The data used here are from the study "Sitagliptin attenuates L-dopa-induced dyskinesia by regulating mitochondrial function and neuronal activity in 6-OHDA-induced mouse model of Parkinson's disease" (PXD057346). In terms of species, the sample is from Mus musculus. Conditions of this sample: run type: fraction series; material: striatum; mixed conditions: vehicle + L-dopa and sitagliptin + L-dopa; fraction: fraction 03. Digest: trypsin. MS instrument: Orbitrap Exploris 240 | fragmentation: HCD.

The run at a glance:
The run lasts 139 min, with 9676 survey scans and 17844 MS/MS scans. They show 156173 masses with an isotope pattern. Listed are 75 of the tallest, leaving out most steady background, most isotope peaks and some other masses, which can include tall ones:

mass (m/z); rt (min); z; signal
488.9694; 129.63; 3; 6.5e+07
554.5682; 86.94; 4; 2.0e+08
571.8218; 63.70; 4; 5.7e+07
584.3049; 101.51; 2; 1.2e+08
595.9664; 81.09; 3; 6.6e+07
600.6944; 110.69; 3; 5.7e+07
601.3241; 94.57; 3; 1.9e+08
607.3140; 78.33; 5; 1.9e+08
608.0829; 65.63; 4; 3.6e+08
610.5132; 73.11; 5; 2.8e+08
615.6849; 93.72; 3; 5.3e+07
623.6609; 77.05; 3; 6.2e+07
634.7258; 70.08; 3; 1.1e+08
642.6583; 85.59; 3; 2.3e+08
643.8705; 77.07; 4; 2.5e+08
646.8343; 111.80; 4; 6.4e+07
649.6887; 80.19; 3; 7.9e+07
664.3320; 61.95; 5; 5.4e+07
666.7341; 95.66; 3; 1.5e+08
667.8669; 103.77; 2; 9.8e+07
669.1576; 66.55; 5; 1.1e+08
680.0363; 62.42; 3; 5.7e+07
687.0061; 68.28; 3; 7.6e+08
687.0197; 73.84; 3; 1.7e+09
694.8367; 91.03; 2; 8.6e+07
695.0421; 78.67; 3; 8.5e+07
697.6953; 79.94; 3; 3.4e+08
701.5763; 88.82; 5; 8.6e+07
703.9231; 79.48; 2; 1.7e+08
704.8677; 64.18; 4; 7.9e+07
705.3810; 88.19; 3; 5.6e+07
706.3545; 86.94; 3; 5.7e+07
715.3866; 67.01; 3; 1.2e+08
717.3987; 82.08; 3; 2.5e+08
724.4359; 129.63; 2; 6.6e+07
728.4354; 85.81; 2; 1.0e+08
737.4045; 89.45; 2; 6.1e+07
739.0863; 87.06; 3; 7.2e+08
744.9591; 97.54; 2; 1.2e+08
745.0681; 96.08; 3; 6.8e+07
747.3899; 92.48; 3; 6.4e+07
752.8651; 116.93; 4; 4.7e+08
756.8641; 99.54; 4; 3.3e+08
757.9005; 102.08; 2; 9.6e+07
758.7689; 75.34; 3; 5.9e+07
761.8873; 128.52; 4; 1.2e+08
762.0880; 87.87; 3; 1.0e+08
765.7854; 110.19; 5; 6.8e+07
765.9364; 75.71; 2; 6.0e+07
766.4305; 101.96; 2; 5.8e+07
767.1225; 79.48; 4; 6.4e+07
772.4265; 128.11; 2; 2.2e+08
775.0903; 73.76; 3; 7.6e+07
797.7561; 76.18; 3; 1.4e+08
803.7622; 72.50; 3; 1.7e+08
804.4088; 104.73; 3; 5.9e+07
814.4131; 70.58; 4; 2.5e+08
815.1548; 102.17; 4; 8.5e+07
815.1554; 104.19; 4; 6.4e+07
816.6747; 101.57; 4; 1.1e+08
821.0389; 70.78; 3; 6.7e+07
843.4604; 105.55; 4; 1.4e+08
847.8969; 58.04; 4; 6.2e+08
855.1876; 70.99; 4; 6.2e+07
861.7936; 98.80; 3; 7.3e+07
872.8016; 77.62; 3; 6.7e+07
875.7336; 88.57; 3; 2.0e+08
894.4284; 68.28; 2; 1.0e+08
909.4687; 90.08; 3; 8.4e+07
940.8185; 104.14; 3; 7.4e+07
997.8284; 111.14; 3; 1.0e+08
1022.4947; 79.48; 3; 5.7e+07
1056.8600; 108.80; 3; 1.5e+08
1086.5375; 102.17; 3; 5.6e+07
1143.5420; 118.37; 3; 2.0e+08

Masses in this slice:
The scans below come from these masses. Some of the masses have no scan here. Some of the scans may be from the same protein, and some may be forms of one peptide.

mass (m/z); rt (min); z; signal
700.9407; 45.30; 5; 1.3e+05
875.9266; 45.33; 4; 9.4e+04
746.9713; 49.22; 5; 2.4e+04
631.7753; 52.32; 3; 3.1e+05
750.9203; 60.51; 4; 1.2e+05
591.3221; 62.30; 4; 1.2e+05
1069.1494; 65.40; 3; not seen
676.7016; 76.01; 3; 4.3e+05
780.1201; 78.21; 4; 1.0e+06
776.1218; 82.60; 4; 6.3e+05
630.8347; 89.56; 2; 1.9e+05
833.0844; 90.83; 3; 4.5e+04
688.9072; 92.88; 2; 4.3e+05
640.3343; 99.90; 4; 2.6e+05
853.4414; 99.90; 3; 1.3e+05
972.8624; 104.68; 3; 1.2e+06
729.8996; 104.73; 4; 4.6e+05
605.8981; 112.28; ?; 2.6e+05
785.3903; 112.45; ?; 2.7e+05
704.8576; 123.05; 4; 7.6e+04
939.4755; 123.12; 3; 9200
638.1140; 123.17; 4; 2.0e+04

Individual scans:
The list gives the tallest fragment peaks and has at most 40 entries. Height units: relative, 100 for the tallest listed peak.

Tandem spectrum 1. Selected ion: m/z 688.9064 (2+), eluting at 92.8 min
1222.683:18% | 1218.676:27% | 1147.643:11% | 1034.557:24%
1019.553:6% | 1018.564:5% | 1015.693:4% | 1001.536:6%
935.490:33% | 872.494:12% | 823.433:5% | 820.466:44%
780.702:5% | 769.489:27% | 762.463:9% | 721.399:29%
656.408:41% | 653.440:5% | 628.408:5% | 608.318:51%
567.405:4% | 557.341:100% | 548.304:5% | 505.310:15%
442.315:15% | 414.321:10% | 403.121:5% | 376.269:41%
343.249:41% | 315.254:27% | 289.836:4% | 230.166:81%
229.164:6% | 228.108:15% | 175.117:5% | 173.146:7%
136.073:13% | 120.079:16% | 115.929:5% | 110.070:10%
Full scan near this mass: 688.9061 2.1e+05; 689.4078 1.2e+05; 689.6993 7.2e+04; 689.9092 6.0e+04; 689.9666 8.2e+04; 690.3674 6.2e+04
Assignments: 557.341 (b3), 230.166 (whole tag), 608.318 (y3), 820.466 (y5), 656.408 (b4), 343.249 (b1), 376.269 (y1), 935.490 (y6), 721.399 (y4), 315.254 (a1), 769.489 (b5), 1034.557 (y7), 505.310 (y2), 442.315 (b2), 872.494 (b6), 414.321 (a2), 1001.536 (b7), 628.408 (a4)
Peptide call: (tmt)-LVDVICEK(tmt)
Estimated confidence: firm, 99%
Not ruled out: none close
Protein: Ras-related protein Rab-3A (Rab3a, P63011)

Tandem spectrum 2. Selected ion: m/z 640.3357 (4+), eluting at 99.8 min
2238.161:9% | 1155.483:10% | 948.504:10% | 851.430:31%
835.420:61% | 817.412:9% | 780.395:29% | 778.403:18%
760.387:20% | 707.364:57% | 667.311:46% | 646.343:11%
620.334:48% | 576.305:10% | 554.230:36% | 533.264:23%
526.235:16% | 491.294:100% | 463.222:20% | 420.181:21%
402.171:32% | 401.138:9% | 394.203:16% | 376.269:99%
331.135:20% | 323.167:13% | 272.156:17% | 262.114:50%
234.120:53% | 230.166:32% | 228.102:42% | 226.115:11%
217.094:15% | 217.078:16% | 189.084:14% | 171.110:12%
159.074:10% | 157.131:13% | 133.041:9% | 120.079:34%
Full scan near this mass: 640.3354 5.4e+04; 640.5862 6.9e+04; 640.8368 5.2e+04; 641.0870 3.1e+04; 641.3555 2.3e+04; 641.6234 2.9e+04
Assignments: 491.294 (y2), 376.269 (y1), 835.420 (y6), 707.364 (y4), 234.120 (a2), 262.114 (b2), 620.334 (y3), 667.311 (PPQAC(cam)I internal), 554.230 (PPQAC(cam) internal), 120.079 (Imm-F), 402.171 (b4-H2O), 230.166 (whole tag), 533.264 (b5), 420.181 (b4), 331.135 (b3-H2O), 760.387 (b7), 778.403 (y5), 272.156 (SAI internal), 217.078 (SE internal), 394.203 (PPQA internal), 189.084 (SE-CO internal), 323.167 (PPQ internal), 171.110 (IG internal), 646.343 (b6), 226.115 (PQ internal), 159.074 (SA internal), 948.504 (y7), 817.412 (y6-H2O), 133.041 (Imm-C(cam))
Peptide call: NFSAIINPPQAC(cam)ILAIGASEDK(tmt)
Estimated confidence: firm, 99%
Not ruled out: none close
Protein: Dihydrolipoyllysine-residue acetyltransferase component of pyruvate dehydrogenase complex, mitochondrial (Dlat, Q8BMF4)

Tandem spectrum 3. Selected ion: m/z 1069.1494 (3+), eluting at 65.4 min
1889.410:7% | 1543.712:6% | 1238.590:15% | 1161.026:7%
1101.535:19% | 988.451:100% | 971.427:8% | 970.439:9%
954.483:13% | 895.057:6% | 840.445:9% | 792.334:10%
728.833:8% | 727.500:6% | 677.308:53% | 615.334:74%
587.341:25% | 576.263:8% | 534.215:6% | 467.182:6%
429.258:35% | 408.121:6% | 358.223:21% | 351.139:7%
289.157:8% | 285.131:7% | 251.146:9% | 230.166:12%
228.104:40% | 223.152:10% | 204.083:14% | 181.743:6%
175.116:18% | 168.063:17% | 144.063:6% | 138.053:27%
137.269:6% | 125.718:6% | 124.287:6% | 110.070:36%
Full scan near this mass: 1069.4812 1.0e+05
Assignments: 988.451 (y9), 615.334 (b3), 677.308 (y6), 110.070 (Imm-H), 429.258 (b2), 587.341 (a3), 358.223 (b1), 1101.535 (y10), 175.116 (y1), 1238.590 (y11), 954.483 (b6), 230.166 (whole tag), 792.334 (y7), 223.152 (HL-CO internal), 970.439 (y9-H2O), 251.146 (HL internal), 840.445 (b5), 576.263 (y5), 289.157 (y2), 971.427 (y9-NH3), 285.131 (FH internal), 1543.712 (y14)
Peptide call: (tmt)-QAWPQNSSSC(cam)GTEGTFHLPVDTGTENR
Estimated confidence: firm, 99%
Not ruled out: none close
Protein: Protein FAM168A (Fam168a, Q8BGZ2)

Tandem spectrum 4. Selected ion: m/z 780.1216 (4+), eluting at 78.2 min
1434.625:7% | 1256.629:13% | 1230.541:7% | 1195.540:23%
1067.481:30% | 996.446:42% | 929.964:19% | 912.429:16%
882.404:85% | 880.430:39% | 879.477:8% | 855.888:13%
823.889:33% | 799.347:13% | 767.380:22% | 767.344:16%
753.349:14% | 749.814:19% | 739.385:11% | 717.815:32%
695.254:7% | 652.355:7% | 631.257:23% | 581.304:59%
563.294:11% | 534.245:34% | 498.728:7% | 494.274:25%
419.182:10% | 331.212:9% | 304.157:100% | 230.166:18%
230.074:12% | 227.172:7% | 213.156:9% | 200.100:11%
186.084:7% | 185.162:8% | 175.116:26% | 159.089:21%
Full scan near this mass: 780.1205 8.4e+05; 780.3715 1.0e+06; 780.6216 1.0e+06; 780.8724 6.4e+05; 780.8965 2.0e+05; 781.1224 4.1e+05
Assignments: 304.157 (y2), 882.404 (b5), 581.304 (b3), 996.446 (b6), 880.430 (y13-CH4SO(2+)), 823.889 (y12-CH4SO(2+)), 717.815 (y10-CH4SO(2+)), 1067.481 (b7), 175.116 (y1), 494.274 (b2), 1195.540 (b8), 631.257 (y5-CH4SO), 767.380 (b4), 159.089 (Imm-W), 749.814 (y10(2+)), 230.166 (whole tag), 912.429 (y13(2+)), 767.344 (y11-CH4SO(2+)), 855.888 (y12(2+)), 799.347 (y11(2+)), 230.074 (DN internal), 200.100 (AQ internal), 563.294 (b3-H2O), 739.385 (a4), 419.182 (y3), 331.212 (b1), 213.156 (VL internal), 185.162 (VL-CO internal), 186.084 (NA internal), 695.254 (y5), 1434.625 (y10-CH4SO), 227.172 (LL internal)
Peptide call: (tmt)-TYSWDNAQVLLVGNK(tmt)C(cam)DM(ox)EDER
Estimated confidence: firm, 99%
Not ruled out: none close
Protein: Ras-related protein Rab-3A (Rab3a, P63011)

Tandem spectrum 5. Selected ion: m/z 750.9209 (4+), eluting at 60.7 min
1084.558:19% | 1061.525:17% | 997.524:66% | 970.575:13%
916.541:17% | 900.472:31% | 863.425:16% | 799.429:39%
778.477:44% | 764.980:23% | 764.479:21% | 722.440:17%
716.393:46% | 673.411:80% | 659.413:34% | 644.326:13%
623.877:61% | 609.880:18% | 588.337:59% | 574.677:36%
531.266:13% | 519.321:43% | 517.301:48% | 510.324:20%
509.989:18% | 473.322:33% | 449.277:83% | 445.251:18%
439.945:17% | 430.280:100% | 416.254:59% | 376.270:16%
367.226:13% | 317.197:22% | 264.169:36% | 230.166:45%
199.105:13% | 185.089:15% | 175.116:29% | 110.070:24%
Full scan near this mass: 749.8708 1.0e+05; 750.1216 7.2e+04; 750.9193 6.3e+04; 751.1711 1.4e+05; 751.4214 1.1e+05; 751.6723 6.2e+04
Assignments: 430.280 (b2), 449.277 (b8(3+)), 673.411 (b8(2+)), 997.524 (y10-CH4SO), 623.877 (b7(2+)), 416.254 (b7(3+)), 588.337 (y6), 517.301 (y5), 716.393 (y7), 230.166 (whole tag), 778.477 (b10(2+)), 519.321 (b10(3+)), 799.429 (y8-CH4SO), 900.472 (y9-CH4SO), 175.116 (y1), 110.070 (Imm-H), 317.197 (b1), 1084.558 (y11-CH4SO), 445.251 (b6(2+)), 722.440 (HQK(tmt)V internal), 916.541 (PPHQK(tmt)V internal), 1061.525 (y10), 863.425 (y8), 185.089 (PS internal), 531.266 (y10(2+)), 970.575 (b14(2+)), 199.105 (PT internal)
Peptide call: (tmt)-SLPPHQK(tmt)VPLPSLSPTM(ox)QAGTIAR
Estimated confidence: firm, 98%
Not ruled out: none close
Protein: Dihydrolipoyllysine-residue acetyltransferase component of pyruvate dehydrogenase complex, mitochondrial (Dlat, Q8BMF4)

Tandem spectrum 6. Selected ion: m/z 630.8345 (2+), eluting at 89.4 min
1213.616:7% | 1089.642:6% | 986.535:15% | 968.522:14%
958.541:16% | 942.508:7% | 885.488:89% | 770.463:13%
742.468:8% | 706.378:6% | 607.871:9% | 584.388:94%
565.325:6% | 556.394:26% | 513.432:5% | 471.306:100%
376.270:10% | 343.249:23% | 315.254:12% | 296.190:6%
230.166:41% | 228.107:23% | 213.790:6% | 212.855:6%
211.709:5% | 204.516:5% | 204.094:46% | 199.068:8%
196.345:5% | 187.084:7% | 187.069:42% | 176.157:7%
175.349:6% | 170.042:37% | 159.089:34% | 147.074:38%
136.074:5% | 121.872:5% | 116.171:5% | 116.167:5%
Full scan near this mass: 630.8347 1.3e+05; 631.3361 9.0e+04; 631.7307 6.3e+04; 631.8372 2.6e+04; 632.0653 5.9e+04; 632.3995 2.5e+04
Assignments: 471.306 (b2), 584.388 (b3), 885.488 (b5), 204.094 (y2), 187.069 (y2-NH3), 230.166 (whole tag), 147.074 (y1), 159.089 (Imm-W), 556.394 (a3), 343.249 (b1), 958.541 (a6), 986.535 (b6), 968.522 (b6-H2O), 770.463 (b4), 315.254 (a1), 742.468 (a4)
Peptide call: (tmt)-LQIWDTAGQ
Estimated confidence: fair, 80%
Not ruled out: (tmt)-LQLWDTAGQ, speculative, 10%; (tmt)-IQLWDTAGQ, speculative, 5%
Protein: Ras-related protein Rab-3A (Rab3a, P63011) (or a close relative)

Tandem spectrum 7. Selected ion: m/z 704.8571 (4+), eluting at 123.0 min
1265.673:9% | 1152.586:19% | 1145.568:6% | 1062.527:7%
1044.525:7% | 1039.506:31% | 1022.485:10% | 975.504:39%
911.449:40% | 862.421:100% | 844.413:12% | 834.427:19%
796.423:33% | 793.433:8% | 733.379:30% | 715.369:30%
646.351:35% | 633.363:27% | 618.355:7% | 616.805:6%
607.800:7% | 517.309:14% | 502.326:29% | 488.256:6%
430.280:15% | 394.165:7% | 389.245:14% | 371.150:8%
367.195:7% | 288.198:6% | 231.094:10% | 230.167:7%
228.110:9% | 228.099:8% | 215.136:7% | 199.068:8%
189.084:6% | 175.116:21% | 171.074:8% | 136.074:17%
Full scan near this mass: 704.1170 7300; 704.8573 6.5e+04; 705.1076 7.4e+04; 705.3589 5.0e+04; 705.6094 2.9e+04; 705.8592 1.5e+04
Assignments: 862.421 (b6), 911.449 (y7), 975.504 (b7), 646.351 (b4), 796.423 (y6), 1039.506 (y8), 733.379 (b5), 715.369 (b5-H2O), 502.326 (y4), 633.363 (y5), 175.116 (y1), 834.427 (a6), 1152.586 (y9), 136.074 (Imm-Y), 430.280 (b2), 389.245 (y3), 517.309 (b3), 844.413 (b6-H2O), 1022.485 (y8-NH3), 231.094 (TE internal), 1265.673 (y10), 171.074 (ST-H2O internal), 1044.525 (b8-H2O), 230.167 (whole tag), 215.136 (LT internal), 1062.527 (b8), 618.355 (a4), 288.198 (y2), 189.084 (ST internal), 1145.568 (b9-H2O)
Peptide call: (tmt)-TVSESELSTSATELLQDYMLTLR
Estimated confidence: firm, 99%
Not ruled out: none close
Protein: Cerebral cavernous malformations protein 2 homolog (Ccm2, Q8K2Y9)

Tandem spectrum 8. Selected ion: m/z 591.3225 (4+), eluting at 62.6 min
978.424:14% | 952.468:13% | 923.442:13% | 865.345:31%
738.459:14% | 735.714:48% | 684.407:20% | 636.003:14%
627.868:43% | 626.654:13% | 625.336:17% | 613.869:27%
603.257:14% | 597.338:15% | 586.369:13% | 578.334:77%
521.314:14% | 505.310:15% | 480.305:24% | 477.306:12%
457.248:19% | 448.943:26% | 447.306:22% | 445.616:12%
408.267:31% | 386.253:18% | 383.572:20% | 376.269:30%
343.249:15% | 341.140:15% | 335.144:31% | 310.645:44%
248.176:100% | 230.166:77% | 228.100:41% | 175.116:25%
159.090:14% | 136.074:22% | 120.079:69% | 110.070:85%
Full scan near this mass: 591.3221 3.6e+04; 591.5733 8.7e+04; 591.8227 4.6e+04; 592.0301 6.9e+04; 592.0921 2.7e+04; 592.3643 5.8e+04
Assignments: 230.166 (whole tag), 578.334 (b6(2+)), 120.079 (Imm-F), 310.645 (y4(2+)), 627.868 (b7(2+)), 335.144 (y2), 408.267 (b3(2+)), 865.345 (y6-NH3), 175.116 (y1), 684.407 (b8(2+)), 341.140 (PEN internal), 603.257 (y4-NH3), 978.424 (y7-NH3), 521.314 (b5(2+))
Peptide call: (tmt)-DIK(tmt)PENVLLFDREC(cam)R
Estimated confidence: firm, 99%
Not ruled out: none close
Protein: Serine/threonine-protein kinase SBK1 (Sbk1, Q8QZX0)

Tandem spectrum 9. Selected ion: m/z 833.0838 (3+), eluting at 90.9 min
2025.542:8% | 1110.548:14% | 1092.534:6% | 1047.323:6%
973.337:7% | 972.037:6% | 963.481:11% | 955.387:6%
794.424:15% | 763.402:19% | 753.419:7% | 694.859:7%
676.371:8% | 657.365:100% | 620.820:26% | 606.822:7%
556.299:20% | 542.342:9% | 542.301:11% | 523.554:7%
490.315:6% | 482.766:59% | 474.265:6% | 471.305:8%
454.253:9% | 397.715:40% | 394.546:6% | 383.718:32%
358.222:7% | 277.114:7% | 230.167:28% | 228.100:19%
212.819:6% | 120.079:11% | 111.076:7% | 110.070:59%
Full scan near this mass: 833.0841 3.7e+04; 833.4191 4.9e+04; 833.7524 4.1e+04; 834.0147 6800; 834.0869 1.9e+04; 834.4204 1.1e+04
Assignments: 657.365 (b4), 482.766 (b7(2+)), 110.070 (Imm-H), 397.715 (b5(2+)), 230.167 (whole tag), 620.820 (b9(2+)), 556.299 (b8(2+)), 763.402 (y5), 794.424 (b5), 1110.548 (y8), 963.481 (y7), 120.079 (Imm-F), 542.342 (b3), 454.253 (b6(2+)), 471.305 (b2), 676.371 (y4), 358.222 (b1), 277.114 (FE internal), 1092.534 (y8-H2O)
Peptide call: (tmt)-QLADHLGFEFFEASAK(tmt)DN
Estimated confidence: firm, 99%
Not ruled out: none close
Protein: Ras-related protein Rab-3A (Rab3a, P63011)

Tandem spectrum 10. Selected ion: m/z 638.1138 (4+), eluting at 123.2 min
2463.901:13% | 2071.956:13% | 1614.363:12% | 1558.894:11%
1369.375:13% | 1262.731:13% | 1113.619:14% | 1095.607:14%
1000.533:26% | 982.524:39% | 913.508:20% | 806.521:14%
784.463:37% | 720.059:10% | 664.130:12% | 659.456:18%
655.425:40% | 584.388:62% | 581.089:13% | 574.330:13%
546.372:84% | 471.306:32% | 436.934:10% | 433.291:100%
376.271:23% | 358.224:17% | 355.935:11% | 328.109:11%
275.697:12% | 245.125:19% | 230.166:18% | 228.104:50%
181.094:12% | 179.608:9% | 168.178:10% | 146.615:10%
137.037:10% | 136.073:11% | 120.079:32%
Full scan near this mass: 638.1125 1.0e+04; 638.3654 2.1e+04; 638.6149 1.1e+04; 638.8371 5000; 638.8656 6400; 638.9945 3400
Assignments: 433.291 (y2), 546.372 (y3), 584.388 (b3), 655.425 (b4), 982.524 (b7-H2O), 784.463 (b5), 471.306 (b2), 120.079 (Imm-F), 1000.533 (b7), 376.271 (y1), 913.508 (b6), 245.125 (PF internal), 659.456 (y4), 230.166 (whole tag), 358.224 (b1), 806.521 (y5), 1113.619 (b8), 1095.607 (b8-H2O)
Peptide call: (tmt)-QLLAEESLPTTPFSFILGK(tmt)
Estimated confidence: firm, 99%
Not ruled out: none close
Protein: WD repeat-containing protein 75 (Wdr75, Q3U821)

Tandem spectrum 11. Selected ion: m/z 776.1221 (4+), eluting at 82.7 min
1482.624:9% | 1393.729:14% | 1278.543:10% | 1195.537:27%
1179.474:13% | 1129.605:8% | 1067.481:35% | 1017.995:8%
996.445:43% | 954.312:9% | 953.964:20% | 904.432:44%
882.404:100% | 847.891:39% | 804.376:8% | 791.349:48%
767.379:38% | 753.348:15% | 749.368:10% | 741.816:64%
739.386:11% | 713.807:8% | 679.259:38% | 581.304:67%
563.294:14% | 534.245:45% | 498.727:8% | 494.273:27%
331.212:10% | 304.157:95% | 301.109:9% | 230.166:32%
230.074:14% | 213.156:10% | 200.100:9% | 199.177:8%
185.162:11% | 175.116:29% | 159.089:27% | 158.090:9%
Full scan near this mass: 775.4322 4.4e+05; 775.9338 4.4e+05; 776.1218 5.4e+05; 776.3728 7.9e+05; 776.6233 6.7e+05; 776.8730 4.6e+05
Relative to scan 4, the neutral mass is about 16.00 Da lighter. The peaks in common include scan 4's b3, b4, b5, b6, b7, b8, y1 and y2. Moved by the same mass, divided by the ion's charge: that scan's y5 to 679.259, y10(2+) to 741.816, y11(2+) to 791.349, y12(2+) to 847.891, y13(2+) to 904.432.
Assignments: 882.404 (b5), 304.157 (y2), 581.304 (b3), 741.816 (y10(2+)), 791.349 (y11(2+)), 904.432 (y13(2+)), 996.445 (b6), 847.891 (y12(2+)), 679.259 (y5), 767.379 (b4), 1067.481 (b7), 230.166 (whole tag), 175.116 (y1), 494.273 (b2), 1195.537 (b8), 159.089 (Imm-W), 953.964 (y14(2+)), 563.294 (b3-H2O), 230.074 (DN internal), 739.386 (a4), 185.162 (VL-CO internal), 331.212 (b1), 213.156 (VL internal), 749.368 (b4-H2O), 158.090 (y1-NH3), 301.109 (DNA internal), 200.100 (AQ internal), 1482.624 (y10), 954.312 (y7), 1017.995 (y15(2+))
Peptide call: (tmt)-TYSWDNAQVLLVGNK(tmt)C(cam)DMEDER
Estimated confidence: firm, 99%
Not ruled out: none close
Protein: Ras-related protein Rab-3A (Rab3a, P63011)

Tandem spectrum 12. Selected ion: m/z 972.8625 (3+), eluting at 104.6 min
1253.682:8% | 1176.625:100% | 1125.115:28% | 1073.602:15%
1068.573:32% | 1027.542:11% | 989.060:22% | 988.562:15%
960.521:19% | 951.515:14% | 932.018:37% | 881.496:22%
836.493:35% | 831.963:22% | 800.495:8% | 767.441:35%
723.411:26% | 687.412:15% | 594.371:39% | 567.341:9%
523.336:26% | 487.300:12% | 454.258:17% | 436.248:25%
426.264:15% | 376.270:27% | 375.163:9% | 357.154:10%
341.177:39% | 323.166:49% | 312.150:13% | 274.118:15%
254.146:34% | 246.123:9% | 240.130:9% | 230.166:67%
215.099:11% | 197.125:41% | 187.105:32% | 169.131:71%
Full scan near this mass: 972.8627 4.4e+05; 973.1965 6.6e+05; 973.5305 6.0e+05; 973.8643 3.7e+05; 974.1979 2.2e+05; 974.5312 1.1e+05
Assignments: 1176.625 (y8), 169.131 (VP-CO internal), 230.166 (whole tag), 197.125 (VP internal), 594.371 (y3), 341.177 (PVGS internal), 932.018 (y12(2+)), 836.493 (y5), 767.441 (y9(2+)), 254.146 (PVG internal), 187.105 (a2), 1068.573 (y14(2+)), 1125.115 (y15(2+)), 376.270 (y1), 723.411 (y4), 523.336 (y2), 831.963 (y10(2+)), 989.060 (y13(2+)+i), 881.496 (y11(2+)), 454.258 (PVGSI internal), 988.562 (y13(2+)), 274.118 (IC(cam) internal), 687.412 (TVEK(tmt) internal), 951.515 (y6), 312.150 (b3), 487.300 (EK(tmt) internal), 215.099 (b2), 357.154 (C(cam)IT-H2O internal), 567.341 (PVGSII internal), 375.163 (C(cam)IT internal), 246.123 (IC(cam)-CO internal), 1253.682 (y18(2+))
Peptide call: DVPVGSIIC(cam)ITVEK(tmt)PQDIEAFK(tmt)
Estimated confidence: firm, 99%
Not ruled out: none close
Protein: Dihydrolipoyllysine-residue acetyltransferase component of pyruvate dehydrogenase complex, mitochondrial (Dlat, Q8BMF4)

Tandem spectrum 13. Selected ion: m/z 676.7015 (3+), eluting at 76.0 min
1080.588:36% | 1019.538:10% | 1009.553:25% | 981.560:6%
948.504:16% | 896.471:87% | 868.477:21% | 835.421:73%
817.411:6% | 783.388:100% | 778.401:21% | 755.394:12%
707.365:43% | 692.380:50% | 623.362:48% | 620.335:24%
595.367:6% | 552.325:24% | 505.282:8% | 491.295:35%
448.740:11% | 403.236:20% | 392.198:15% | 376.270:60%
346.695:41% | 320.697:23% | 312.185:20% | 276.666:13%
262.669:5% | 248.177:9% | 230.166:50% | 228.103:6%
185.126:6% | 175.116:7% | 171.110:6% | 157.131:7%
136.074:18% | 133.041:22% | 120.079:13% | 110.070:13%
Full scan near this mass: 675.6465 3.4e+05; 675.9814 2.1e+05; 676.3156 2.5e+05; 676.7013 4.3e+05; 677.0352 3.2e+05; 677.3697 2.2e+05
Relative to scan 2, this peptide measures about 530.23 Da lighter. The peaks in common include that scan's y1, y2, y3, y4, y5, y6 and y7.
Assignments: 783.388 (b5), 896.471 (b6), 835.421 (y6), 376.270 (y1), 230.166 (whole tag), 623.362 (b4), 707.365 (y4), 1080.588 (b8), 491.295 (y2), 1009.553 (b7), 620.335 (y3), 552.325 (b3), 133.041 (Imm-C(cam)), 868.477 (a6), 778.401 (y5), 948.504 (y7), 755.394 (a5), 1019.538 (y8), 157.131 (LA-CO internal), 171.110 (IG internal), 817.411 (y6-H2O), 595.367 (a4), 981.560 (a7), 185.126 (LA internal)
Peptide call: (tmt)-PPQAC(cam)ILAIGASEDK(tmt)
Estimated confidence: firm, 99%
Not ruled out: none close
Protein: Dihydrolipoyllysine-residue acetyltransferase component of pyruvate dehydrogenase complex, mitochondrial (Dlat, Q8BMF4)

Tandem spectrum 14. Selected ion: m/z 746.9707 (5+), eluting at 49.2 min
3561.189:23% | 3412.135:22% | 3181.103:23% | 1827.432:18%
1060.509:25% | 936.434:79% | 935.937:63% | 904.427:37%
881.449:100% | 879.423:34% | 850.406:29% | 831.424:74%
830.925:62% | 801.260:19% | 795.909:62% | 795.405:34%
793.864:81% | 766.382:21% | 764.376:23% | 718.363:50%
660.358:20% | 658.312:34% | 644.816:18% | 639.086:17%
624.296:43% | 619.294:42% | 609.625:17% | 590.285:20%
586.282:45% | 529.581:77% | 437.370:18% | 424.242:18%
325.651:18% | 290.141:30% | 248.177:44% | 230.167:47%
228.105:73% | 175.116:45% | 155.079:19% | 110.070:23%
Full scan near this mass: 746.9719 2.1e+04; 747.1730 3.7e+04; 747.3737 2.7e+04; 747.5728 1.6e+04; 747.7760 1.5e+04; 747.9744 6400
Assignments: 881.449 (y15(2+)), 793.864 (b13(2+)), 936.434 (b16(2+)+i), 529.581 (b13(3+)), 831.424 (y14(2+)+i), 935.937 (b16(2+)), 795.909 (y13(2+)+i), 830.925 (y14(2+)), 718.363 (y6), 230.167 (whole tag), 175.116 (y1), 586.282 (b15(3+)), 624.296 (b16(3+)), 619.294 (y5), 904.427 (y8), 658.312 (b10(2+)), 795.405 (y13(2+)), 290.141 (y2), 850.406 (b14(2+)), 1060.509 (y10), 764.376 (b6), 110.070 (Imm-H), 155.079 (GP internal), 424.242 (b2)
Peptide call: (tmt)-HGGPADEERHVGDLGNVTAGK(tmt)DGVAN(deam)VSIEDR
Estimated confidence: firm, 98%
Not ruled out: none close
Protein: Superoxide dismutase [Cu-Zn] (Sod1, P08228)

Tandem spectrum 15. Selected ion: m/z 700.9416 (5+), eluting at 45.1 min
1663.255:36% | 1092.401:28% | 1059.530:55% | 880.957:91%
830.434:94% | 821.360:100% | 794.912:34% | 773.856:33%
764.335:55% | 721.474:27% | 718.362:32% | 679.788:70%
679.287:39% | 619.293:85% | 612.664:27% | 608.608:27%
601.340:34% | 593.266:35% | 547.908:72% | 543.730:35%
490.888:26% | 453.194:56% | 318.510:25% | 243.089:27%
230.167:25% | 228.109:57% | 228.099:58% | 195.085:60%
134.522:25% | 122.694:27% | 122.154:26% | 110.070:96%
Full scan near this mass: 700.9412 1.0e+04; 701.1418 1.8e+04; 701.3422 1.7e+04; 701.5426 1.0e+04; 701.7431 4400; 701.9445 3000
Assignments: 821.360 (b16(2+)), 110.070 (Imm-H), 830.434 (y14(2+)), 880.957 (y15(2+)), 619.293 (y5), 547.908 (b16(3+)), 195.085 (b2), 453.194 (b13(3+)), 1059.530 (y10), 764.335 (b15(2+)), 679.287 (b13(2+)), 593.266 (b11(2+)), 543.730 (b10(2+)), 601.340 (AGK(tmt)D internal), 794.912 (y13(2+)), 718.362 (y6), 490.888 (b14(3+)), 230.167 (whole tag)
Peptide call: HGGPADEERHVGDLGNVTAGK(tmt)DGVANVSIEDR
Estimated confidence: good, 90%
Not ruled out: none close
Protein: Superoxide dismutase [Cu-Zn] (Sod1, P08228)

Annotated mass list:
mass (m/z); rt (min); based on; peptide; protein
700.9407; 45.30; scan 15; HGGPADEERHVGDLGNVTAGK(tmt)DGVANVSIEDR; Sod1
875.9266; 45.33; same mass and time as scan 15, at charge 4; HGGPADEERHVGDLGNVTAGK(tmt)DGVANVSIEDR; Sod1
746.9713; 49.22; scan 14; (tmt)-HGGPADEERHVGDLGNVTAGK(tmt)DGVAN(deam)VSIEDR; Sod1
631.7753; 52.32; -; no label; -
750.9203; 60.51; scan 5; (tmt)-SLPPHQK(tmt)VPLPSLSPTM(ox)QAGTIAR; Dlat
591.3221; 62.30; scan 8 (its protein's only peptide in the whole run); (tmt)-DIK(tmt)PENVLLFDREC(cam)R; Sbk1 (rests on one peptide)
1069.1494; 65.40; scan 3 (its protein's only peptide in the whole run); (tmt)-QAWPQNSSSC(cam)GTEGTFHLPVDTGTENR; Fam168a (rests on one peptide)
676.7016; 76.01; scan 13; (tmt)-PPQAC(cam)ILAIGASEDK(tmt); Dlat
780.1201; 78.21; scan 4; (tmt)-TYSWDNAQVLLVGNK(tmt)C(cam)DM(ox)EDER; Rab3a
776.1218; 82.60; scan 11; (tmt)-TYSWDNAQVLLVGNK(tmt)C(cam)DMEDER; Rab3a
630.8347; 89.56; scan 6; (tmt)-LQIWDTAGQ (I or L uncertain); Rab3a (or a close relative)
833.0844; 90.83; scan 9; (tmt)-QLADHLGFEFFEASAK(tmt)DN; Rab3a
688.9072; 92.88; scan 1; (tmt)-LVDVICEK(tmt); Rab3a
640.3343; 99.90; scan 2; NFSAIINPPQAC(cam)ILAIGASEDK(tmt); Dlat
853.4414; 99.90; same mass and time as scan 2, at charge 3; NFSAIINPPQAC(cam)ILAIGASEDK(tmt); Dlat
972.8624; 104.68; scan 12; DVPVGSIIC(cam)ITVEK(tmt)PQDIEAFK(tmt); Dlat
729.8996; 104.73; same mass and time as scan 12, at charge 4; DVPVGSIIC(cam)ITVEK(tmt)PQDIEAFK(tmt); Dlat
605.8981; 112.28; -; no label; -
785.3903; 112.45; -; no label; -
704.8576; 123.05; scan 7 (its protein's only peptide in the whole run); (tmt)-TVSESELSTSATELLQDYMLTLR; Ccm2 (rests on one peptide)
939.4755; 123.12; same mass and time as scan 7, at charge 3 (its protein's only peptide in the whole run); (tmt)-TVSESELSTSATELLQDYMLTLR; Ccm2 (rests on one peptide)
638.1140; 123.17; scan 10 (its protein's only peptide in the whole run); (tmt)-QLLAEESLPTTPFSFILGK(tmt); Wdr75 (rests on one peptide)

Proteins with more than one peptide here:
- Scans 1, 4, 6, 9 and 11: 4 peptides of Ras-related protein Rab-3A (Rab3a, P63011). These scans cover residues 73-81, 122-143, 152-169 and 179-186 of its 220 residues. 1 of the peptides could also come from a close relative.
- Scans 2, 5, 12 and 13: 4 peptides of Dihydrolipoyllysine-residue acetyltransferase component of pyruvate dehydrogenase complex, mitochondrial (Dlat, Q8BMF4). These scans cover residues 86-109, 155-176 and 570-591 of its 642 residues.